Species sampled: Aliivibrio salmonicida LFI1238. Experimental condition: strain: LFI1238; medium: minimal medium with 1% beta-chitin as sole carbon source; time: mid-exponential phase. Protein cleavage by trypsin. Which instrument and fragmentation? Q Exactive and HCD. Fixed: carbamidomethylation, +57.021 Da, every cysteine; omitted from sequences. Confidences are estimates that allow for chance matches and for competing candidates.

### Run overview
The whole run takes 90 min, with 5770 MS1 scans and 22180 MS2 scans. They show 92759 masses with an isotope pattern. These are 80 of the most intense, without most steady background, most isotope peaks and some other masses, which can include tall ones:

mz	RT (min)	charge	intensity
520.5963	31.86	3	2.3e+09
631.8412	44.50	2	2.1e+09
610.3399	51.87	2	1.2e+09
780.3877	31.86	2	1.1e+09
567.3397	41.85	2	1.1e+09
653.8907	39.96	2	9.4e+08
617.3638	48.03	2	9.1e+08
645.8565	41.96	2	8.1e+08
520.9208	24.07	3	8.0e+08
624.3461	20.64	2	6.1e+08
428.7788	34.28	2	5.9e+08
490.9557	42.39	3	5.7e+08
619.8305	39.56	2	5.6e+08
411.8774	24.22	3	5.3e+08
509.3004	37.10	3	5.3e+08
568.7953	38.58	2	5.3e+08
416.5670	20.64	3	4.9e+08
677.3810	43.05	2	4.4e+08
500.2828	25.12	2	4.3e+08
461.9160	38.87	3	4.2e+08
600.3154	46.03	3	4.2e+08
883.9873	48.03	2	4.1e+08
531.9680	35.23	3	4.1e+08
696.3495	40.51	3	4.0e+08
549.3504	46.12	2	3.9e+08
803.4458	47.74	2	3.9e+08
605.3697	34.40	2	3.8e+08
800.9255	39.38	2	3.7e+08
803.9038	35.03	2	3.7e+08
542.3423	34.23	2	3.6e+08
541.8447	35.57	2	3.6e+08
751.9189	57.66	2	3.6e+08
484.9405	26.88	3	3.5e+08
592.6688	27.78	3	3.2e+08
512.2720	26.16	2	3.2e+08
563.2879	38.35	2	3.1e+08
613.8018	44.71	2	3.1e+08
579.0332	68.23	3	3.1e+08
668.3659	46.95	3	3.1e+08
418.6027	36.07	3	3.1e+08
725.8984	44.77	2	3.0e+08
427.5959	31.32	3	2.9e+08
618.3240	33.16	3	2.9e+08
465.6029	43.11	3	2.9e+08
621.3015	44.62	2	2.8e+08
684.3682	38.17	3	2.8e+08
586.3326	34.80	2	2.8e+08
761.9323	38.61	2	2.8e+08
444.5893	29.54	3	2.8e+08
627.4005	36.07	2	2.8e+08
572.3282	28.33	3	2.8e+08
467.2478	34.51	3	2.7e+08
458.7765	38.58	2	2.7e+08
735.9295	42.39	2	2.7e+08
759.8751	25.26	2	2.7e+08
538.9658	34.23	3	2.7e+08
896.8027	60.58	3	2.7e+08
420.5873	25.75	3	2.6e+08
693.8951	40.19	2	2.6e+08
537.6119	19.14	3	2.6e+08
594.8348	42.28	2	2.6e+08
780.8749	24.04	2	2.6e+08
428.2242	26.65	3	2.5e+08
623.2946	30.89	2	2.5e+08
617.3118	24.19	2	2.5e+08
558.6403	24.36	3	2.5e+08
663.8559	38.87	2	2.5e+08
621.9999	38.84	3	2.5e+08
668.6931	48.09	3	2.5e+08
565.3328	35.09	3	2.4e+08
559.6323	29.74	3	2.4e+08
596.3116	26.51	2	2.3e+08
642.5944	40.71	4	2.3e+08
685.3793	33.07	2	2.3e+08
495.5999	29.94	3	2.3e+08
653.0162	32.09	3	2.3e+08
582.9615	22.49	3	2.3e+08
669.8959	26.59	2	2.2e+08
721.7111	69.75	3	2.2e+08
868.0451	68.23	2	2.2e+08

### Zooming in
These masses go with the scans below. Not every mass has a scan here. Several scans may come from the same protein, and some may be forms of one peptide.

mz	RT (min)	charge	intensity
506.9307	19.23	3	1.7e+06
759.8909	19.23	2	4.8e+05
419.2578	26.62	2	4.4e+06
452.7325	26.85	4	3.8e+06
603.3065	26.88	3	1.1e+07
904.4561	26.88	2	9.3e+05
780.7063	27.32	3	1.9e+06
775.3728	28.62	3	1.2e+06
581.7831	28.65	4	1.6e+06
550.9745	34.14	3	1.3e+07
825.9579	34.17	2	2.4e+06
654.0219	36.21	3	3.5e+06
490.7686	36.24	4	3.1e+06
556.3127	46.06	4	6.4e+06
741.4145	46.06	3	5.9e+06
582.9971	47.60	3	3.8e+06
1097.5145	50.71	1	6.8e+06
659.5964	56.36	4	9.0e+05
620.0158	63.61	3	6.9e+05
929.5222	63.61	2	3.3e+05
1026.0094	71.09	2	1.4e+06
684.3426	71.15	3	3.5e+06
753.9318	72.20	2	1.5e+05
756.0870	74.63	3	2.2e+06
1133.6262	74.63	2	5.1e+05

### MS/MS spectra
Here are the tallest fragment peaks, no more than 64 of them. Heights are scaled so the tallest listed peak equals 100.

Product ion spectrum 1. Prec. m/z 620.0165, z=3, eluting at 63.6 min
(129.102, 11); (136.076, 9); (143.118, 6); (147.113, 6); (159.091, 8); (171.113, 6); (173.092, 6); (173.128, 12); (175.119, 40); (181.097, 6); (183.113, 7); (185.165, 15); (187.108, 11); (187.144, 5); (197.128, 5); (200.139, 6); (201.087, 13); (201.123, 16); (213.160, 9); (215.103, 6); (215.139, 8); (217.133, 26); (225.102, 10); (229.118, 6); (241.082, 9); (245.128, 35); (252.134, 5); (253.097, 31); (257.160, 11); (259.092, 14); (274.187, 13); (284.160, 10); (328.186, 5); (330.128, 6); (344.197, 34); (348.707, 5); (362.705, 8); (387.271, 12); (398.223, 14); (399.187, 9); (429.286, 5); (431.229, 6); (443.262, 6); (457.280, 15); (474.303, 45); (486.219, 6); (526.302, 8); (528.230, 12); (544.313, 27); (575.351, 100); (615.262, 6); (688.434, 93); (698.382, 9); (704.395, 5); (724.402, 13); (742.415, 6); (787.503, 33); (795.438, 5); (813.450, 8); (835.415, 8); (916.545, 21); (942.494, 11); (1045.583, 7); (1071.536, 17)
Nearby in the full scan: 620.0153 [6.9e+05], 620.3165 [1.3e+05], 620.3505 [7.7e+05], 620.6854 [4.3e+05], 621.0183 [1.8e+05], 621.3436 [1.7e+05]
Rank 1: PFVLSPTAEEVITSLVR, confident
Marked peaks:
173.092	int. TA
173.128	int. LS-CO
175.119	y1
183.113	int. LS-H2O
185.165	int. VL-CO
187.144	int. IT-CO
197.128	int. IT-H2O
201.087	int. AE
201.123	int. LS
213.160	int. VL
215.139	int. IT
217.133	a2
229.118	int. EV
241.082	int. EE-H2O
245.128	b2
257.160	y2-NH3
259.092	int. EE
274.187	y2
330.128	int. AEE
344.197	b3
387.271	y3
399.187	int. PTAE
429.286	a4
457.280	b4
474.303	y4
526.302	b5-H2O
528.230	int. PTAEE
544.313	b5
575.351	y5
688.434	y6
724.402	b7-H2O
742.415	b7
787.503	y7
795.438	b8-H2O
813.450	b8
916.545	y8
942.494	b9
1045.583	y9
1071.536	b10

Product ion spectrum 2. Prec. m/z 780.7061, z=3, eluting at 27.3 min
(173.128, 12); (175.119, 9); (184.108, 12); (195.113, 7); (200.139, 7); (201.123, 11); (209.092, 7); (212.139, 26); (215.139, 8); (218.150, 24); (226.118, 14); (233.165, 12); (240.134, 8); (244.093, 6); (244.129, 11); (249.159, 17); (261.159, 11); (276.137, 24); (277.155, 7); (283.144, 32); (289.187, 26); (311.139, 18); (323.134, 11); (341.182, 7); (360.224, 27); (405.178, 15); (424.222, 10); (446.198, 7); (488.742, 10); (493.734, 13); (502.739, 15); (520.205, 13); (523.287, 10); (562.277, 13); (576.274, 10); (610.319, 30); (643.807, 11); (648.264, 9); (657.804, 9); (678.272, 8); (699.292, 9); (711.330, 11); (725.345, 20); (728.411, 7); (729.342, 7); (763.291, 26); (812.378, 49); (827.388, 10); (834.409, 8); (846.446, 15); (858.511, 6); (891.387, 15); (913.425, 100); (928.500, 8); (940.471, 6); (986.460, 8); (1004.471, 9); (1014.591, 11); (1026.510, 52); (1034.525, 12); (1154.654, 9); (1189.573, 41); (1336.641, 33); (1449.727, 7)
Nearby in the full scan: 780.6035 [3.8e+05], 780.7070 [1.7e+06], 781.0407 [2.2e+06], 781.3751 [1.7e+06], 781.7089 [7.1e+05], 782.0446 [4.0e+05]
Rank 1: M[Oxidation]KEDQDKIFYLTSDSYAAAK, confident
Marked peaks:
200.139	y2-H2O
201.123	y2-NH3
212.139	b2-CH4SO
215.139	int. LT
218.150	y2
233.165	int. IF-CO
244.093	int. DQ
244.129	int. DK
249.159	int. YL-CO
261.159	int. IF
276.137	b2
277.155	int. YL
283.144	int. FY-CO
289.187	y3
311.139	int. FY
341.182	b3-CH4SO
360.224	y4
405.178	b3
424.222	int. IFY
446.198	b7²⁺
493.734	b8-H2O²⁺
502.739	b8²⁺
520.205	b4
523.287	y5
576.274	b9²⁺
610.319	y6
648.264	b5
657.804	b10²⁺
699.292	b6-CH4SO
725.345	y7
763.291	b6
812.378	y8
827.388	b7-CH4SO
891.387	b7
913.425	y9
940.471	b8-CH4SO
986.460	b8-H2O
1004.471	b8
1026.510	y10
1189.573	y11
1336.641	y12
1449.727	y13

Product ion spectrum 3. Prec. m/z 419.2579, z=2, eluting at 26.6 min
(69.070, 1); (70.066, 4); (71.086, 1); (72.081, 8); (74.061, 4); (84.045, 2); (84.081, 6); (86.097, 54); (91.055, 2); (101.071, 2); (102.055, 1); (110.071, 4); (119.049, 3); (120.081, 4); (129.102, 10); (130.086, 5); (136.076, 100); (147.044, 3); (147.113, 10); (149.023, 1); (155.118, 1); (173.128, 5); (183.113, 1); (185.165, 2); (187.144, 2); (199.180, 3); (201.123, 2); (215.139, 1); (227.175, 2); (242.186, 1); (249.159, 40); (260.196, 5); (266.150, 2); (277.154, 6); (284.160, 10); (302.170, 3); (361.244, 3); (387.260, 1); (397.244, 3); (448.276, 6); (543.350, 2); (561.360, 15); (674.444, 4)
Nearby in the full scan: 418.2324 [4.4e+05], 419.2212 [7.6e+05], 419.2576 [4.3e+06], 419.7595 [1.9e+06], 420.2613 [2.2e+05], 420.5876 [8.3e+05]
Rank 1: YLLSTLK, confident
Marked peaks:
74.061	immonium T
84.081	immonium K-NH3
86.097	immonium L/I
129.102	y1-H2O
130.086	y1-NH3
136.076	immonium Y
147.113	y1
173.128	int. LS-CO
183.113	int. LS-H2O
187.144	int. TL-CO
199.180	int. LL-CO
201.123	int. LS
215.139	int. TL
227.175	int. LL
242.186	y2-H2O
249.159	a2
260.196	y2
277.154	b2
284.160	int. LST-H2O
302.170	int. LST
361.244	y3
448.276	y4
543.350	y5-H2O
561.360	y5
674.444	y6

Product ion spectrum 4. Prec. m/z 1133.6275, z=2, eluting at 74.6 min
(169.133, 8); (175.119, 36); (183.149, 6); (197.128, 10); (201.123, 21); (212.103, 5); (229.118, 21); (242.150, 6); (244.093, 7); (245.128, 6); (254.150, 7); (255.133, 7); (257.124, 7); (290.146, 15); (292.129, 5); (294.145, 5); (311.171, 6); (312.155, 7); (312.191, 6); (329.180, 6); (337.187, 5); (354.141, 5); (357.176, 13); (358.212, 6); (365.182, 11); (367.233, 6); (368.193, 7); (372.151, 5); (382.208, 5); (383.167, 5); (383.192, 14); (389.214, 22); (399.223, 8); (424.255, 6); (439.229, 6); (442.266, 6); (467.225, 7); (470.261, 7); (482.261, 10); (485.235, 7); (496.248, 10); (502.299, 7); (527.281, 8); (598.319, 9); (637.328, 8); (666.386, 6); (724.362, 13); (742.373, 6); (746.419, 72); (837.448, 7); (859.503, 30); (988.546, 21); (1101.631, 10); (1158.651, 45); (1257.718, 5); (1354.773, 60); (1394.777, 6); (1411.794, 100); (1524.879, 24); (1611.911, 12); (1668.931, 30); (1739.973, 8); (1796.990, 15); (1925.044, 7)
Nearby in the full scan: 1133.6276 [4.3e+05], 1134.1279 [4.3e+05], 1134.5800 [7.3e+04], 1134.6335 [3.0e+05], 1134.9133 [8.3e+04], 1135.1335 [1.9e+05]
Rank 1: DLIGAGAGSLGPVGLELPFIVDR, confident
Marked peaks:
169.133	int. PV-CO
175.119	y1
197.128	int. PV
201.123	a2
229.118	b2
242.150	int. IGA
245.128	int. PF
254.150	int. GPV
257.124	int. GAGA
290.146	y2
311.171	int. GPVG
329.180	int. AGSL
358.212	int. LPF
367.233	int. LGPV
389.214	y3
399.223	b4
442.266	a5
470.261	b5
502.299	y4
527.281	b6
598.319	b7
637.328	b8-H2O
724.362	b9-H2O
742.373	b9
746.419	y6
837.448	b10-H2O
859.503	y7
988.546	y8
1101.631	y9
1158.651	y10
1257.718	y11
1354.773	y12
1394.777	y13-NH3
1411.794	y13
1524.879	y14
1611.911	y15
1668.931	y16
1739.973	y17
1796.990	y18
1925.044	y20

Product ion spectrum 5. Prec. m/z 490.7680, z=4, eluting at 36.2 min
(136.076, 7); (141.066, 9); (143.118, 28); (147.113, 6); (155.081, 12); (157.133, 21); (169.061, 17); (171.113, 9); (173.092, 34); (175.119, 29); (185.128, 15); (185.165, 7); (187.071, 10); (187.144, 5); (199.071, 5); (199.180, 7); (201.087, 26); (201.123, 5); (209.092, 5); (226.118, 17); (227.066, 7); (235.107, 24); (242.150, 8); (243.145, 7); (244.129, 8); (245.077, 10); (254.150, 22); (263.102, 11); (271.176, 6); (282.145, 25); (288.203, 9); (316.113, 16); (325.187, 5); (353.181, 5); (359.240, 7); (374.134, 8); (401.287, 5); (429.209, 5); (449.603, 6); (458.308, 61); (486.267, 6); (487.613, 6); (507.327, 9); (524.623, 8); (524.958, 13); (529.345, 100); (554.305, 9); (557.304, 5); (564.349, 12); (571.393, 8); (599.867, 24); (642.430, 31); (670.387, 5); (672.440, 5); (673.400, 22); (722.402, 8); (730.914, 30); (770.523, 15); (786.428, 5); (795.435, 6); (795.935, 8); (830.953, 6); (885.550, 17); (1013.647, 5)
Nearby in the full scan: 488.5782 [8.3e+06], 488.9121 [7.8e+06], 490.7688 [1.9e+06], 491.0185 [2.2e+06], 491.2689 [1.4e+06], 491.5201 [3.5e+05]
Rank 1: EGLAEDFANKDKIAGLLR, confident
Marked peaks:
143.118	int. GL-CO
157.133	int. LA-CO
169.061	b2-H2O
171.113	int. GL
173.092	int. AE-CO
175.119	y1
185.128	int. LA
187.071	b2
201.087	int. AE
227.066	int. ED-H2O
235.107	int. DF-CO
242.150	int. GLA
243.145	int. NK
244.129	int. KD
245.077	int. ED
263.102	int. DF
271.176	y2-NH3
282.145	b3-H2O
288.203	y2
316.113	int. AED
353.181	b4-H2O
401.287	y3
429.209	int. ANKD
458.308	y4
486.267	p-H2O⁴⁺
487.613	y13³⁺
507.327	y9²⁺
529.345	y5
554.305	y15³⁺
564.349	y10²⁺
599.867	y11²⁺
642.430	y6
673.400	y12²⁺
722.402	y13-NH3²⁺
730.914	y13²⁺
770.523	y7
786.428	y14-H2O²⁺
795.435	y14²⁺
795.935	y14²⁺ 13C
830.953	y15²⁺
885.550	y8
1013.647	y9

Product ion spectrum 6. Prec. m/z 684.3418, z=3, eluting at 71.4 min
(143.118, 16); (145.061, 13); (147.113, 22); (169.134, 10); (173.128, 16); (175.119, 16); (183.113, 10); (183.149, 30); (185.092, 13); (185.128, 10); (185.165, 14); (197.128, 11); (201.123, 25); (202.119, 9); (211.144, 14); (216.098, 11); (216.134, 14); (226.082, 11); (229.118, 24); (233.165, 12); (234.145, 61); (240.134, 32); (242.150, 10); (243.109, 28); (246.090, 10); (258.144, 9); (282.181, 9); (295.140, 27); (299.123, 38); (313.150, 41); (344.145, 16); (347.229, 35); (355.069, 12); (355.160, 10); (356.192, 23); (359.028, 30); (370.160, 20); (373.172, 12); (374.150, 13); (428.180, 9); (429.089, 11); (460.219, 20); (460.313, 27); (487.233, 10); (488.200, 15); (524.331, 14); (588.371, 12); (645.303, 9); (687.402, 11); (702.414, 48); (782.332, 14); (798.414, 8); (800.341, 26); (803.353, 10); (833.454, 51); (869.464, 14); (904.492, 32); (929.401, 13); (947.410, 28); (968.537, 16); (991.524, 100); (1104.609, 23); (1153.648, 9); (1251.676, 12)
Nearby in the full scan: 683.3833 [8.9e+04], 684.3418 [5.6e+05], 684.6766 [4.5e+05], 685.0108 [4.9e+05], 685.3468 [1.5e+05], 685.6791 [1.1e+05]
Rank 1: GSLDDPSQFLSAMNQLLSK, confident
Marked peaks:
145.061	b2
147.113	y1
173.128	int. SL-CO
183.113	int. SL-H2O
185.092	int. PS
201.123	int. SL
216.098	int. SQ
216.134	y2-H2O
229.118	int. LD
234.145	y2
240.134	b3-H2O
242.150	int. QL
243.109	int. NQ
246.090	int. MN
258.144	b3
295.140	int. PSQ-H2O
313.150	int. PSQ
344.145	int. LDD
347.229	y3
355.160	b4-H2O
356.192	int. NQL
373.172	b4
374.150	int. MNQ
428.180	int. DPSQ
460.219	int. PSQF
460.313	y4
487.233	int. MNQL
488.200	b5
588.371	y5
702.414	y6
782.332	b8-H2O
800.341	b8
833.454	y7
904.492	y8
929.401	b9-H2O
947.410	b9
991.524	y9
1104.609	y10
1251.676	y11

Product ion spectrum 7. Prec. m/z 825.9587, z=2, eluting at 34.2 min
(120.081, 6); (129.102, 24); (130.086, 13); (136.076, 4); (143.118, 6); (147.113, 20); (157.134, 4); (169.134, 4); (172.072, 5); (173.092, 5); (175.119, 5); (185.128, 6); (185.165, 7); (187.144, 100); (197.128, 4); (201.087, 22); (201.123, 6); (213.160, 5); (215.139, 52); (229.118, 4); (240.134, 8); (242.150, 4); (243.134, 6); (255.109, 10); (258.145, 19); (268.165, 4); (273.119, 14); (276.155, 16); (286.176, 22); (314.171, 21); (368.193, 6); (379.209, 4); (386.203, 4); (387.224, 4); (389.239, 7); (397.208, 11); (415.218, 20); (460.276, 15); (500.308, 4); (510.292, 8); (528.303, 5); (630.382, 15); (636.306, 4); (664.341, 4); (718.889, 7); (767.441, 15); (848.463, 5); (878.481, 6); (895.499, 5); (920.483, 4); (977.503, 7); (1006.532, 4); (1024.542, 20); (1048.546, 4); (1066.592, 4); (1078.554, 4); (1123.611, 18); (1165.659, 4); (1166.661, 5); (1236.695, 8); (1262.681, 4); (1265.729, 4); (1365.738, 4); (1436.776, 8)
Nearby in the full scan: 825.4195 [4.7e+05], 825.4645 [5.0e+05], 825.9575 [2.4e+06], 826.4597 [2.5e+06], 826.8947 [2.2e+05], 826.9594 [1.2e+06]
Rank 1: TIAELVEQHGIAIEK, confident
Marked peaks:
129.102	y1-H2O
130.086	y1-NH3
147.113	y1
157.134	int. IA-CO
173.092	int. AE-CO
185.128	int. IA
185.165	int. LV-CO
187.144	a2
197.128	b2-H2O
201.087	int. AE
201.123	int. VE-CO
213.160	int. LV
215.139	b2
229.118	int. VE
242.150	int. GIA
243.134	int. EL
258.145	y2-H2O
268.165	b3-H2O
276.155	y2
286.176	b3
314.171	int. IAE
379.209	int. HGIA
387.224	a4
389.239	y3
397.208	b4-H2O
415.218	b4
460.276	y4
500.308	a5
510.292	b5-H2O
528.303	b5
630.382	y6
718.889	y13²⁺
767.441	y7
878.481	y8-NH3
895.499	y8
1006.532	y9-H2O
1024.542	y9
1078.554	b10
1123.611	y10
1236.695	y11
1262.681	b12
1365.738	y12
1436.776	y13

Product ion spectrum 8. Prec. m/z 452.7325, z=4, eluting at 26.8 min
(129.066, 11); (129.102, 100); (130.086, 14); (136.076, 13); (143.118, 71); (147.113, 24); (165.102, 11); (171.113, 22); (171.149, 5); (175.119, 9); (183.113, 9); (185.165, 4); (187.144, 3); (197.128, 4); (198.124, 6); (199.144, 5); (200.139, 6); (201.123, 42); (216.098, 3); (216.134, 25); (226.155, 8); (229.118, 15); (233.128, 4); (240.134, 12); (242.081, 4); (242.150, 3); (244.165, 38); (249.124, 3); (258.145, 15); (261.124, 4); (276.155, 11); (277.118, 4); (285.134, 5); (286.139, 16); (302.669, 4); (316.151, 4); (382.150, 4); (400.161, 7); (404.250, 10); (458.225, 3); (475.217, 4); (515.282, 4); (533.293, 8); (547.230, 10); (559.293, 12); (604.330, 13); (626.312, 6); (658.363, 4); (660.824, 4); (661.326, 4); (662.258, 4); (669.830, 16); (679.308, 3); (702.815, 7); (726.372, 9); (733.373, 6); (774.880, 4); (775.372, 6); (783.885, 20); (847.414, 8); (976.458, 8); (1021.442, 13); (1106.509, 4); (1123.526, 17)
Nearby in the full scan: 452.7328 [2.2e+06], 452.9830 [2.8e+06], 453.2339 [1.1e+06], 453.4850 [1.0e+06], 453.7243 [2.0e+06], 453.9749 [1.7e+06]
Rank 1: AGLDLSKFENEAEKEK, confident
Marked peaks:
129.066	b2
129.102	y1-H2O
130.086	y1-NH3
147.113	y1
242.150	b3
258.145	y2-H2O
276.155	y2
286.139	int. GLD
302.669	y5²⁺
316.151	int. DLS
404.250	y3
458.225	int. EAEK
515.282	y4-H2O
533.293	y4
604.330	y5
626.312	y10²⁺
660.824	y11-H2O²⁺
661.326	y11-H2O²⁺ 13C
669.830	y11²⁺
726.372	y12²⁺
733.373	y6
774.880	y13-H2O²⁺
775.372	y13-NH3²⁺
783.885	y13²⁺
847.414	y7
976.458	y8
1106.509	y9-NH3
1123.526	y9

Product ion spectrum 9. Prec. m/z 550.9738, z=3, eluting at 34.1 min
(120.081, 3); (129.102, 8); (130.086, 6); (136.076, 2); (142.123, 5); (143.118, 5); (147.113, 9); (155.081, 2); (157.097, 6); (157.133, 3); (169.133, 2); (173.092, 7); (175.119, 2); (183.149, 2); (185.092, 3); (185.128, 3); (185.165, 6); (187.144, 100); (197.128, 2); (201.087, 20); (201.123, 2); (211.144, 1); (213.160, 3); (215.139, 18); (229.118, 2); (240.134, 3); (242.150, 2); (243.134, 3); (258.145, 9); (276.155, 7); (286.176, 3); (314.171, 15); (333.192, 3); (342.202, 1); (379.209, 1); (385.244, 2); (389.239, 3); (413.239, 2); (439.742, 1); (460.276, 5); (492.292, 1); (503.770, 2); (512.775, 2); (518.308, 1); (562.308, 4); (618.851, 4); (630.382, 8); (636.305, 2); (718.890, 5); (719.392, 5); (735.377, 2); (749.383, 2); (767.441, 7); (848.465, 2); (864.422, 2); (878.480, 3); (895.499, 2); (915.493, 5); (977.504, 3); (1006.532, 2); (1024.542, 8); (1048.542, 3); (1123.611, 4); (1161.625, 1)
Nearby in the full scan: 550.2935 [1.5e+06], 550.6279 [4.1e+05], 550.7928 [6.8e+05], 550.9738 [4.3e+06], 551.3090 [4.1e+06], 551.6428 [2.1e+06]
The same neutral mass as scan 7, at another charge and at about the same time. Shared peaks include that scan's y3, y4, y6, y7, y8, y9, y10 and y13²⁺.
Rank 1: TIAELVEQHGIAIEK, confident
Marked peaks:
129.102	y1-H2O
130.086	y1-NH3
147.113	y1
157.133	int. IA-CO
173.092	int. AE-CO
185.128	int. IA
185.165	int. LV-CO
187.144	a2
197.128	b2-H2O
201.087	int. AE
201.123	int. VE-CO
213.160	int. LV
215.139	b2
229.118	int. VE
242.150	int. GIA
243.134	int. EL
258.145	y2-H2O
276.155	y2
286.176	b3
314.171	int. IAE
342.202	int. ELV
379.209	int. HGIA
389.239	y3
413.239	int. AELV
439.742	y8-NH3²⁺
460.276	y4
503.770	y9-H2O²⁺
512.775	y9²⁺
562.308	y10²⁺
618.851	y11²⁺
630.382	y6
718.890	y13²⁺
719.392	y13²⁺ 13C
767.441	y7
878.480	y8-NH3
895.499	y8
1006.532	y9-H2O
1024.542	y9
1123.611	y10

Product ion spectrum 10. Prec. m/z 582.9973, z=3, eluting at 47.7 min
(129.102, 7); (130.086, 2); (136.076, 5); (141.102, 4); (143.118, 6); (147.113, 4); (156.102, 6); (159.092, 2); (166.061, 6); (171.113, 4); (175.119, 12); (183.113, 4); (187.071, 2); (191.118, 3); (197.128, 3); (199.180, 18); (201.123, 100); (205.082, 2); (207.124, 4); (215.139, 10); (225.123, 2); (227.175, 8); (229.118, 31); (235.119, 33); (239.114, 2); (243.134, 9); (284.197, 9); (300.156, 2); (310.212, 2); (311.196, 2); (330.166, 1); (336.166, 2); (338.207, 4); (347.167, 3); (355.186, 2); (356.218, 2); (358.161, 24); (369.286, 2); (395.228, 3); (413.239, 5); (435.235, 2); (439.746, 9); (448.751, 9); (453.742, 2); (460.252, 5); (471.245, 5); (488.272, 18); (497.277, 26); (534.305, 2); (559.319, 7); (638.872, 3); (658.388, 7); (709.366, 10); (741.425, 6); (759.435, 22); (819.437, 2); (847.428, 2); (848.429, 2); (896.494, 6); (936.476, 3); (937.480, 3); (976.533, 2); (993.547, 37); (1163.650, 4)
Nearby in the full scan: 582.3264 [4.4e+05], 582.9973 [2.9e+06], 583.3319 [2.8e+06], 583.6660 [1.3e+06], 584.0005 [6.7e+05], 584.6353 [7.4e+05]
Rank 1: DIELIGIPHTVVIGDR, confident
Marked peaks:
143.118	int. IG-CO
171.113	int. IG
175.119	y1
199.180	int. LI-CO
201.123	a2
207.124	int. PH-CO
215.139	int. IE-CO
225.123	int. IE-H2O
227.175	int. LI
229.118	b2
235.119	int. PH
239.114	int. HT
243.134	int. IE
284.197	int. LIG
330.166	a3
336.166	int. PHT
338.207	int. IEL-H2O
347.167	y3
356.218	int. IEL
358.161	b3
413.239	int. ELIG
435.235	int. PHTV
439.746	y8-H2O²⁺
448.751	y8²⁺
460.252	y4
471.245	b4
488.272	y9-H2O²⁺
497.277	y9²⁺
534.305	int. PHTVV
559.319	y5
638.872	y12²⁺
658.388	y6
741.425	y7-H2O
759.435	y7
896.494	y8
993.547	y9
1163.650	y11

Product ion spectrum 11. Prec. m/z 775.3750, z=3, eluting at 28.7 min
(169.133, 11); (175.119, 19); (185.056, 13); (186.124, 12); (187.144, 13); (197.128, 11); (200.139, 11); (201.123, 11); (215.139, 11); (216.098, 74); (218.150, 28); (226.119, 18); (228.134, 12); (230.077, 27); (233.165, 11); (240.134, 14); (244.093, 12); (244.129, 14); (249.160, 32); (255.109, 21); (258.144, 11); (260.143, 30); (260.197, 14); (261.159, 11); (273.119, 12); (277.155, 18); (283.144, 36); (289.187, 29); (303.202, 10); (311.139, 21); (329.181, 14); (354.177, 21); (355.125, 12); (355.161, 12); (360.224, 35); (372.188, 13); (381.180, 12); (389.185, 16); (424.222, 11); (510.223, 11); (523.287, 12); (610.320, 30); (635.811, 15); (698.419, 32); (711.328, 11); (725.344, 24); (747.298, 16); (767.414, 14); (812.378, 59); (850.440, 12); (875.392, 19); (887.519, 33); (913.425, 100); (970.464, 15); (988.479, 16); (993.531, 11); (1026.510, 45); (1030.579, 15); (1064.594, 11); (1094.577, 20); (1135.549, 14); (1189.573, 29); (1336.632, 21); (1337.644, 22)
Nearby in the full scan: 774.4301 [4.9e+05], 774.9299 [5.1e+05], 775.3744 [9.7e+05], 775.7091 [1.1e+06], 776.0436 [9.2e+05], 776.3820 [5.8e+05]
Compared with scan 2, this peptide measures about 15.99 Da lighter. The peaks in common include scan 2's y5, y6, y7, y8, y9, y10, y11 and y12. Shifted by that mass: scan 2's b2 to 260.143, b3 to 389.185, b6 to 747.298, b7 to 875.392, b8 to 988.479.
Rank 1: MKEDQDKIFYLTSDSYAAAK, confident
Marked peaks:
187.144	int. LT-CO
197.128	int. LT-H2O
200.139	y2-H2O
201.123	y2-NH3
215.139	int. LT
218.150	y2
233.165	int. IF-CO
240.134	int. KE-H2O
244.093	int. DQ
244.129	int. DK
249.160	int. YL-CO
258.144	int. KE
260.143	b2
261.159	int. IF
277.155	int. YL
283.144	int. FY-CO
289.187	y3
311.139	int. FY
360.224	y4
372.188	int. QDK
389.185	b3
424.222	int. IFY
523.287	y5
610.320	y6
725.344	y7
747.298	b6
812.378	y8
875.392	b7
913.425	y9
970.464	b8-H2O
988.479	b8
1026.510	y10
1135.549	b9
1189.573	y11
1336.632	y12
1337.644	y12 13C
Probably mixed in: SQIQTGSILIESM[Oxidation]K [z=2] - b2 216.098, b3 329.181, y3 381.180, y4 510.223, y9 993.531, y10 1094.577

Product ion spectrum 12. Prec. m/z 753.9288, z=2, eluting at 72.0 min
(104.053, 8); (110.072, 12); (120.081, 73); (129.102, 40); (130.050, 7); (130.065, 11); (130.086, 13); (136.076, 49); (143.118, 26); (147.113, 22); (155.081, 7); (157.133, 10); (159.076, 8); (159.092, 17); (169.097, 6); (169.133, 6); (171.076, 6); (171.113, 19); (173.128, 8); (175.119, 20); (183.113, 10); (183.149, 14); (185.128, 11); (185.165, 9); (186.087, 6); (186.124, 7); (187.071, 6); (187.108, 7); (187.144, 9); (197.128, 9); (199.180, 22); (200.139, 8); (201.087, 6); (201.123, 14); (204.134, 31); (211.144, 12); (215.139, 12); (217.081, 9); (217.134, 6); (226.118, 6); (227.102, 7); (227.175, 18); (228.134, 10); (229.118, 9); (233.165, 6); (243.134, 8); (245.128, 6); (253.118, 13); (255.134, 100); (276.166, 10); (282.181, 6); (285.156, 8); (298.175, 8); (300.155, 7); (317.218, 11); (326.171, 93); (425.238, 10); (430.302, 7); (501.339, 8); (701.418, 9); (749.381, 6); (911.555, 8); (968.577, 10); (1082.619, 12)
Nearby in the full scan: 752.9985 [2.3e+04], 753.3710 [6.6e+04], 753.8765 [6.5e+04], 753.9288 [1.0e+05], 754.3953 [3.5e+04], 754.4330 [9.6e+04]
Rank 1: YLISELCVVLLGK, doubtful; else EVIEIANIVEHIK, doubtful
Different peptides fit this precursor.
Marked peaks (top candidate):
129.102	y1-H2O
130.086	y1-NH3
136.076	immonium Y
147.113	y1
186.124	y2-H2O
187.108	y2-NH3
204.134	y2
317.218	y3
430.302	y4

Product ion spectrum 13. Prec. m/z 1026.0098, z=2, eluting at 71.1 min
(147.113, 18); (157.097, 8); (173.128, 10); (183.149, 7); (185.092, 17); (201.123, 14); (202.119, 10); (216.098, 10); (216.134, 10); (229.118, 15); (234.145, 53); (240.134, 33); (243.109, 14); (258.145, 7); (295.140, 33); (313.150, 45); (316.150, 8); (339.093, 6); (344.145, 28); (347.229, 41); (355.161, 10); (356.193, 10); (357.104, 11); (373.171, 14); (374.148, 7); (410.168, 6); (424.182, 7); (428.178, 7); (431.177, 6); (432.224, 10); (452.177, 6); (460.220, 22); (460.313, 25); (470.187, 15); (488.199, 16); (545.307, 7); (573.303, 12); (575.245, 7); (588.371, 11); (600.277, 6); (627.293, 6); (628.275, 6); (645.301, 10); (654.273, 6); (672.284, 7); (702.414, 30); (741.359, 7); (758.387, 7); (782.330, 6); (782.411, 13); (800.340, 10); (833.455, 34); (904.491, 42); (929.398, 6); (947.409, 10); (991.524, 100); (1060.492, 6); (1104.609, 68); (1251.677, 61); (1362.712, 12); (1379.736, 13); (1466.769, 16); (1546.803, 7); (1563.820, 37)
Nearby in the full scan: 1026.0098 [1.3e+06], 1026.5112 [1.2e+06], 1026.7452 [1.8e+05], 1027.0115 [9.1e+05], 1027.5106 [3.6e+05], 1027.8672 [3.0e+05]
Same neutral mass as scan 6, in a different charge state and at about the same time. Recurring here: scan 6's y4, y5, y6, y7, y8, y9, y10 and y11.
Rank 1: GSLDDPSQFLSAMNQLLSK, confident
Marked peaks:
147.113	y1
157.097	int. PS-CO
173.128	int. SL-CO
185.092	int. PS
201.123	int. SL
216.098	int. SQ
216.134	y2-H2O
229.118	int. LD
234.145	y2
240.134	b3-H2O
243.109	int. NQ
258.145	b3
295.140	int. PSQ-H2O
313.150	int. PSQ
316.150	int. SLD
344.145	int. LDD
347.229	y3
355.161	b4-H2O
356.193	int. NQL
373.171	b4
374.148	int. MNQ
428.178	int. DPSQ
431.177	int. SLDD
460.220	int. PSQF
460.313	y4
470.187	b5-H2O
488.199	b5
573.303	int. PSQFL
588.371	y5
654.273	b7-H2O
672.284	b7
702.414	y6
782.330	b8-H2O
782.411	y14²⁺
800.340	b8
833.455	y7
904.491	y8
929.398	b9-H2O
947.409	b9
991.524	y9
1060.492	b10
1104.609	y10
1251.677	y11
1362.712	y12-NH3
1379.736	y12
1466.769	y13
1546.803	y14-NH3
1563.820	y14

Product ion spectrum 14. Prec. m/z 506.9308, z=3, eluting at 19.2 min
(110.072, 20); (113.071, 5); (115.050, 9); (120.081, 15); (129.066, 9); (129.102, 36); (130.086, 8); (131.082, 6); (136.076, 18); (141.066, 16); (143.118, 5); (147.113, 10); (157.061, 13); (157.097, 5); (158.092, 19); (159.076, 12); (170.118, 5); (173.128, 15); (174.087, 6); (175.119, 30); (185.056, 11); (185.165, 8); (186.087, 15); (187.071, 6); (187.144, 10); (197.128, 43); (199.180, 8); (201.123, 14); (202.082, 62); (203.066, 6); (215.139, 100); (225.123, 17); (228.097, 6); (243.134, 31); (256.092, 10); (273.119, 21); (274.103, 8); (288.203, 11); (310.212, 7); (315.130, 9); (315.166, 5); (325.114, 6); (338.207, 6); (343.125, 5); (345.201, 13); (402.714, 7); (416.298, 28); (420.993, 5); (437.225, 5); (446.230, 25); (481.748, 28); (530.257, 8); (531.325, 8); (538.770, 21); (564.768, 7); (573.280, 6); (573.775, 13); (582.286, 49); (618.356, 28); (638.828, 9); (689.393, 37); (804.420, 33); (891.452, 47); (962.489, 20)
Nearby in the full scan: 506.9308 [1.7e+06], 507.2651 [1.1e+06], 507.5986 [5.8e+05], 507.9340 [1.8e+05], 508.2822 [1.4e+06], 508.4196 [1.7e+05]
Rank 1: ELISNASDASDKLR, confident
Marked peaks:
131.082	int. AS-CO
141.066	int. AS-H2O
158.092	y1-NH3
159.076	int. AS
173.128	int. IS-CO
174.087	int. SN-CO
175.119	y1
185.056	int. SD-H2O
186.087	int. NA
187.071	int. DA
201.123	int. IS
202.082	int. SN
203.066	int. SD
215.139	a2
225.123	b2-H2O
243.134	b2
256.092	int. ASD-H2O
273.119	int. SNA
274.103	int. ASD
288.203	y2
315.166	int. ISN
338.207	b3-H2O
345.201	y6²⁺
402.714	y7²⁺
416.298	y3
437.225	y8-H2O²⁺
446.230	y8²⁺
481.748	y9²⁺
530.257	y10-NH3²⁺
531.325	y4
538.770	y10²⁺
573.280	y11-H2O²⁺
573.775	y11-NH3²⁺
582.286	y11²⁺
618.356	y5
638.828	y12²⁺
689.393	y6
804.420	y7
891.452	y8
962.489	y9

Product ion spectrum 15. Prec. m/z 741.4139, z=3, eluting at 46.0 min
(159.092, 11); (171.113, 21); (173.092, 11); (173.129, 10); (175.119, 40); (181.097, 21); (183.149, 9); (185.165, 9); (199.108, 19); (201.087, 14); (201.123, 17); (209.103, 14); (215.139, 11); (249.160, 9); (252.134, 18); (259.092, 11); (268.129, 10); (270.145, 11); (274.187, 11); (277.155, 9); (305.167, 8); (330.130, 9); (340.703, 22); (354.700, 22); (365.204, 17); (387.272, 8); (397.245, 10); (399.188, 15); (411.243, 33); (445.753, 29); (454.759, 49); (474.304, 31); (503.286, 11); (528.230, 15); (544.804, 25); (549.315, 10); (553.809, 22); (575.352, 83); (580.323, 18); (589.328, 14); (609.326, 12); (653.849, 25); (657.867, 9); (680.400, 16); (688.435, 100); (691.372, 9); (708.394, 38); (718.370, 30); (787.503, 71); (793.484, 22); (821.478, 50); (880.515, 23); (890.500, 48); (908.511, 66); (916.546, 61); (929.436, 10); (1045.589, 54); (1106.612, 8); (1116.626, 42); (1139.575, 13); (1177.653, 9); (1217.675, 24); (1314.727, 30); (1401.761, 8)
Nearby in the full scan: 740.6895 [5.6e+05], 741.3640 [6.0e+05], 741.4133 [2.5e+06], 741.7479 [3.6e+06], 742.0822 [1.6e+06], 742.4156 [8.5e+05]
Compared with scan 1, this peptide measures about 364.19 Da heavier. Recurring here: that scan's y2, y3, y4, y5, y6, y7, y8 and y9. Shifted by that mass: that scan's b2 to 609.326 (b5 here), b3 to 708.394 (b6 here), b4 to 821.478 (b7 here), b5 to 908.511 (b8 here), b7 to 1106.612 (b10 here).
Rank 1: HARPFVLSPTAEEVITSLVR, confident
Marked peaks:
171.113	int. PT-CO
173.092	int. TA
173.129	int. LS-CO
175.119	y1
181.097	int. PT-H2O
199.108	int. PT
201.087	int. AE
201.123	int. LS
209.103	b2
215.139	int. IT
252.134	int. PTA-H2O
259.092	int. EE
270.145	int. PTA
274.187	y2
305.167	b5²⁺
330.130	int. AEE
354.700	b6²⁺
365.204	b3
387.272	y3
397.245	int. VLSP
399.188	int. PTAE
411.243	b7²⁺
445.753	b8-H2O²⁺
454.759	b8²⁺
474.304	y4
503.286	b9²⁺
528.230	int. PTAEE
544.804	b10-H2O²⁺
553.809	b10²⁺
575.352	y5
580.323	b11-H2O²⁺
589.328	b11²⁺
609.326	b5
653.849	b12²⁺
657.867	y12²⁺
680.400	a6
688.435	y6
691.372	b6-NH3
708.394	b6
718.370	b13²⁺
787.503	y7
793.484	a7
821.478	b7
880.515	a8
890.500	b8-H2O
908.511	b8
916.546	y8
1045.589	y9
1106.612	b10
1116.626	y10
1177.653	b11
1217.675	y11
1314.727	y12
1401.761	y13

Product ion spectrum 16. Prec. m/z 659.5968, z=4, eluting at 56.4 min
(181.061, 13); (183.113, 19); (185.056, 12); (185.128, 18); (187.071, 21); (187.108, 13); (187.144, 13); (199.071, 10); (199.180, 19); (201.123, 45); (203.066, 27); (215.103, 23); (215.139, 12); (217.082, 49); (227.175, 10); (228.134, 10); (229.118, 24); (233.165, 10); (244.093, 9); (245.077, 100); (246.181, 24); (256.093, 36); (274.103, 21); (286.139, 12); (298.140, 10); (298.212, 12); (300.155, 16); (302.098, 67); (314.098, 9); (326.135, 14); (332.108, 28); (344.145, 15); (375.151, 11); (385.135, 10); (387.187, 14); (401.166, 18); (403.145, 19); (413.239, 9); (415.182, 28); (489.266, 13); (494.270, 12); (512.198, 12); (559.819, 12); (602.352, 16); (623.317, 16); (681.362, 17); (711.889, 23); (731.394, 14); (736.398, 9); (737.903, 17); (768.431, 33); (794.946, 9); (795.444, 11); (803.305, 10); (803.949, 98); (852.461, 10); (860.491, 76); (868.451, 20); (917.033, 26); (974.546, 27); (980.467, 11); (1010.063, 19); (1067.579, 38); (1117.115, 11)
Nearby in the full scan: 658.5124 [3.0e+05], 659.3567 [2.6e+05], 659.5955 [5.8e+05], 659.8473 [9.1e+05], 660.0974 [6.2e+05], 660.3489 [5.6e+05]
Rank 1: ASDEVDADIIALIIRGDHELNEVK, confident
Marked peaks:
246.181	y2
256.093	b3-H2O
274.103	b3
286.139	int. VDA
298.212	int. IIA
300.155	int. ADI
302.098	int. DAD
314.098	int. SDE-H2O
326.135	int. DEV-H2O
332.108	int. SDE
344.145	int. DEV
375.151	a4
385.135	b4-H2O
401.166	int. VDAD
403.145	b4
413.239	int. ADII
415.182	int. EVDA
489.266	y4
602.352	y5
711.889	y12²⁺
731.394	y6
768.431	y13²⁺
794.946	y14-H2O²⁺
795.444	y14-H2O²⁺ 13C
803.305	b8
803.949	y14²⁺
860.491	y15²⁺
868.451	y7
917.033	y16²⁺
974.546	y17²⁺
1010.063	y18²⁺
1067.579	y19²⁺
1117.115	y20²⁺
Probably mixed in: AHYVLMNVESEQAAIDELETAFR [z=4] - y4 494.270, y5 623.317, y6 736.398, y8 980.467

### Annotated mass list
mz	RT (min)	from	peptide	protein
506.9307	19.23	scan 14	ELISNASDASDKLR	htpG
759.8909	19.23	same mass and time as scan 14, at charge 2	ELISNASDASDKLR	htpG
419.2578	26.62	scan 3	YLLSTLK	proS
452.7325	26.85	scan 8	AGLDLSKFENEAEKEK	htpG
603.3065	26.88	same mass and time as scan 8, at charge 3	AGLDLSKFENEAEKEK	htpG
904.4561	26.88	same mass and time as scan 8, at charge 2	AGLDLSKFENEAEKEK	htpG
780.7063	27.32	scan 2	M[Oxidation]KEDQDKIFYLTSDSYAAAK	htpG
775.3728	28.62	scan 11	MKEDQDKIFYLTSDSYAAAK	htpG
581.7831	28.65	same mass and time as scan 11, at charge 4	MKEDQDKIFYLTSDSYAAAK	htpG
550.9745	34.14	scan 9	TIAELVEQHGIAIEK	proS
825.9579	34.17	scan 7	TIAELVEQHGIAIEK	proS
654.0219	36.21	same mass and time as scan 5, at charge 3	EGLAEDFANKDKIAGLLR	htpG
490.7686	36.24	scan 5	EGLAEDFANKDKIAGLLR	htpG
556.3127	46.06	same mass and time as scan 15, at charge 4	HARPFVLSPTAEEVITSLVR	proS
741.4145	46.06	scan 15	HARPFVLSPTAEEVITSLVR	proS
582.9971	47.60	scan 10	DIELIGIPHTVVIGDR	proS
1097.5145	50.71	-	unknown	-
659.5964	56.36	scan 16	ASDEVDADIIALIIRGDHELNEVK	proS
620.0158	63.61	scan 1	PFVLSPTAEEVITSLVR	proS
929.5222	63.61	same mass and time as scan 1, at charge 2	PFVLSPTAEEVITSLVR	proS
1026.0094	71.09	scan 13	GSLDDPSQFLSAMNQLLSK	htpG
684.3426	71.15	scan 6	GSLDDPSQFLSAMNQLLSK	htpG
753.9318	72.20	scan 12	YLISELCVVLLGK (only a guess)	-
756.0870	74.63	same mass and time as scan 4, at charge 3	DLIGAGAGSLGPVGLELPFIVDR	proS
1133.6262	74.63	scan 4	DLIGAGAGSLGPVGLELPFIVDR	proS

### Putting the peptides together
- Scans 1, 3, 4, 7, 9, 10, 15 and 16: 7 peptides of Proline--tRNA ligase (proS, B6EHZ8). These scans cover residues 6-12, 100-119, 262-276, 285-308, 329-351 and 522-537 of its 571 residues.
- Scans 2, 5, 6, 8, 11, 13 and 14: 5 peptides of Chaperone protein HtpG (htpG, B6EHJ9). These scans cover residues 39-52, 391-408, 430-449, 493-508 and 614-632 of its 632 residues.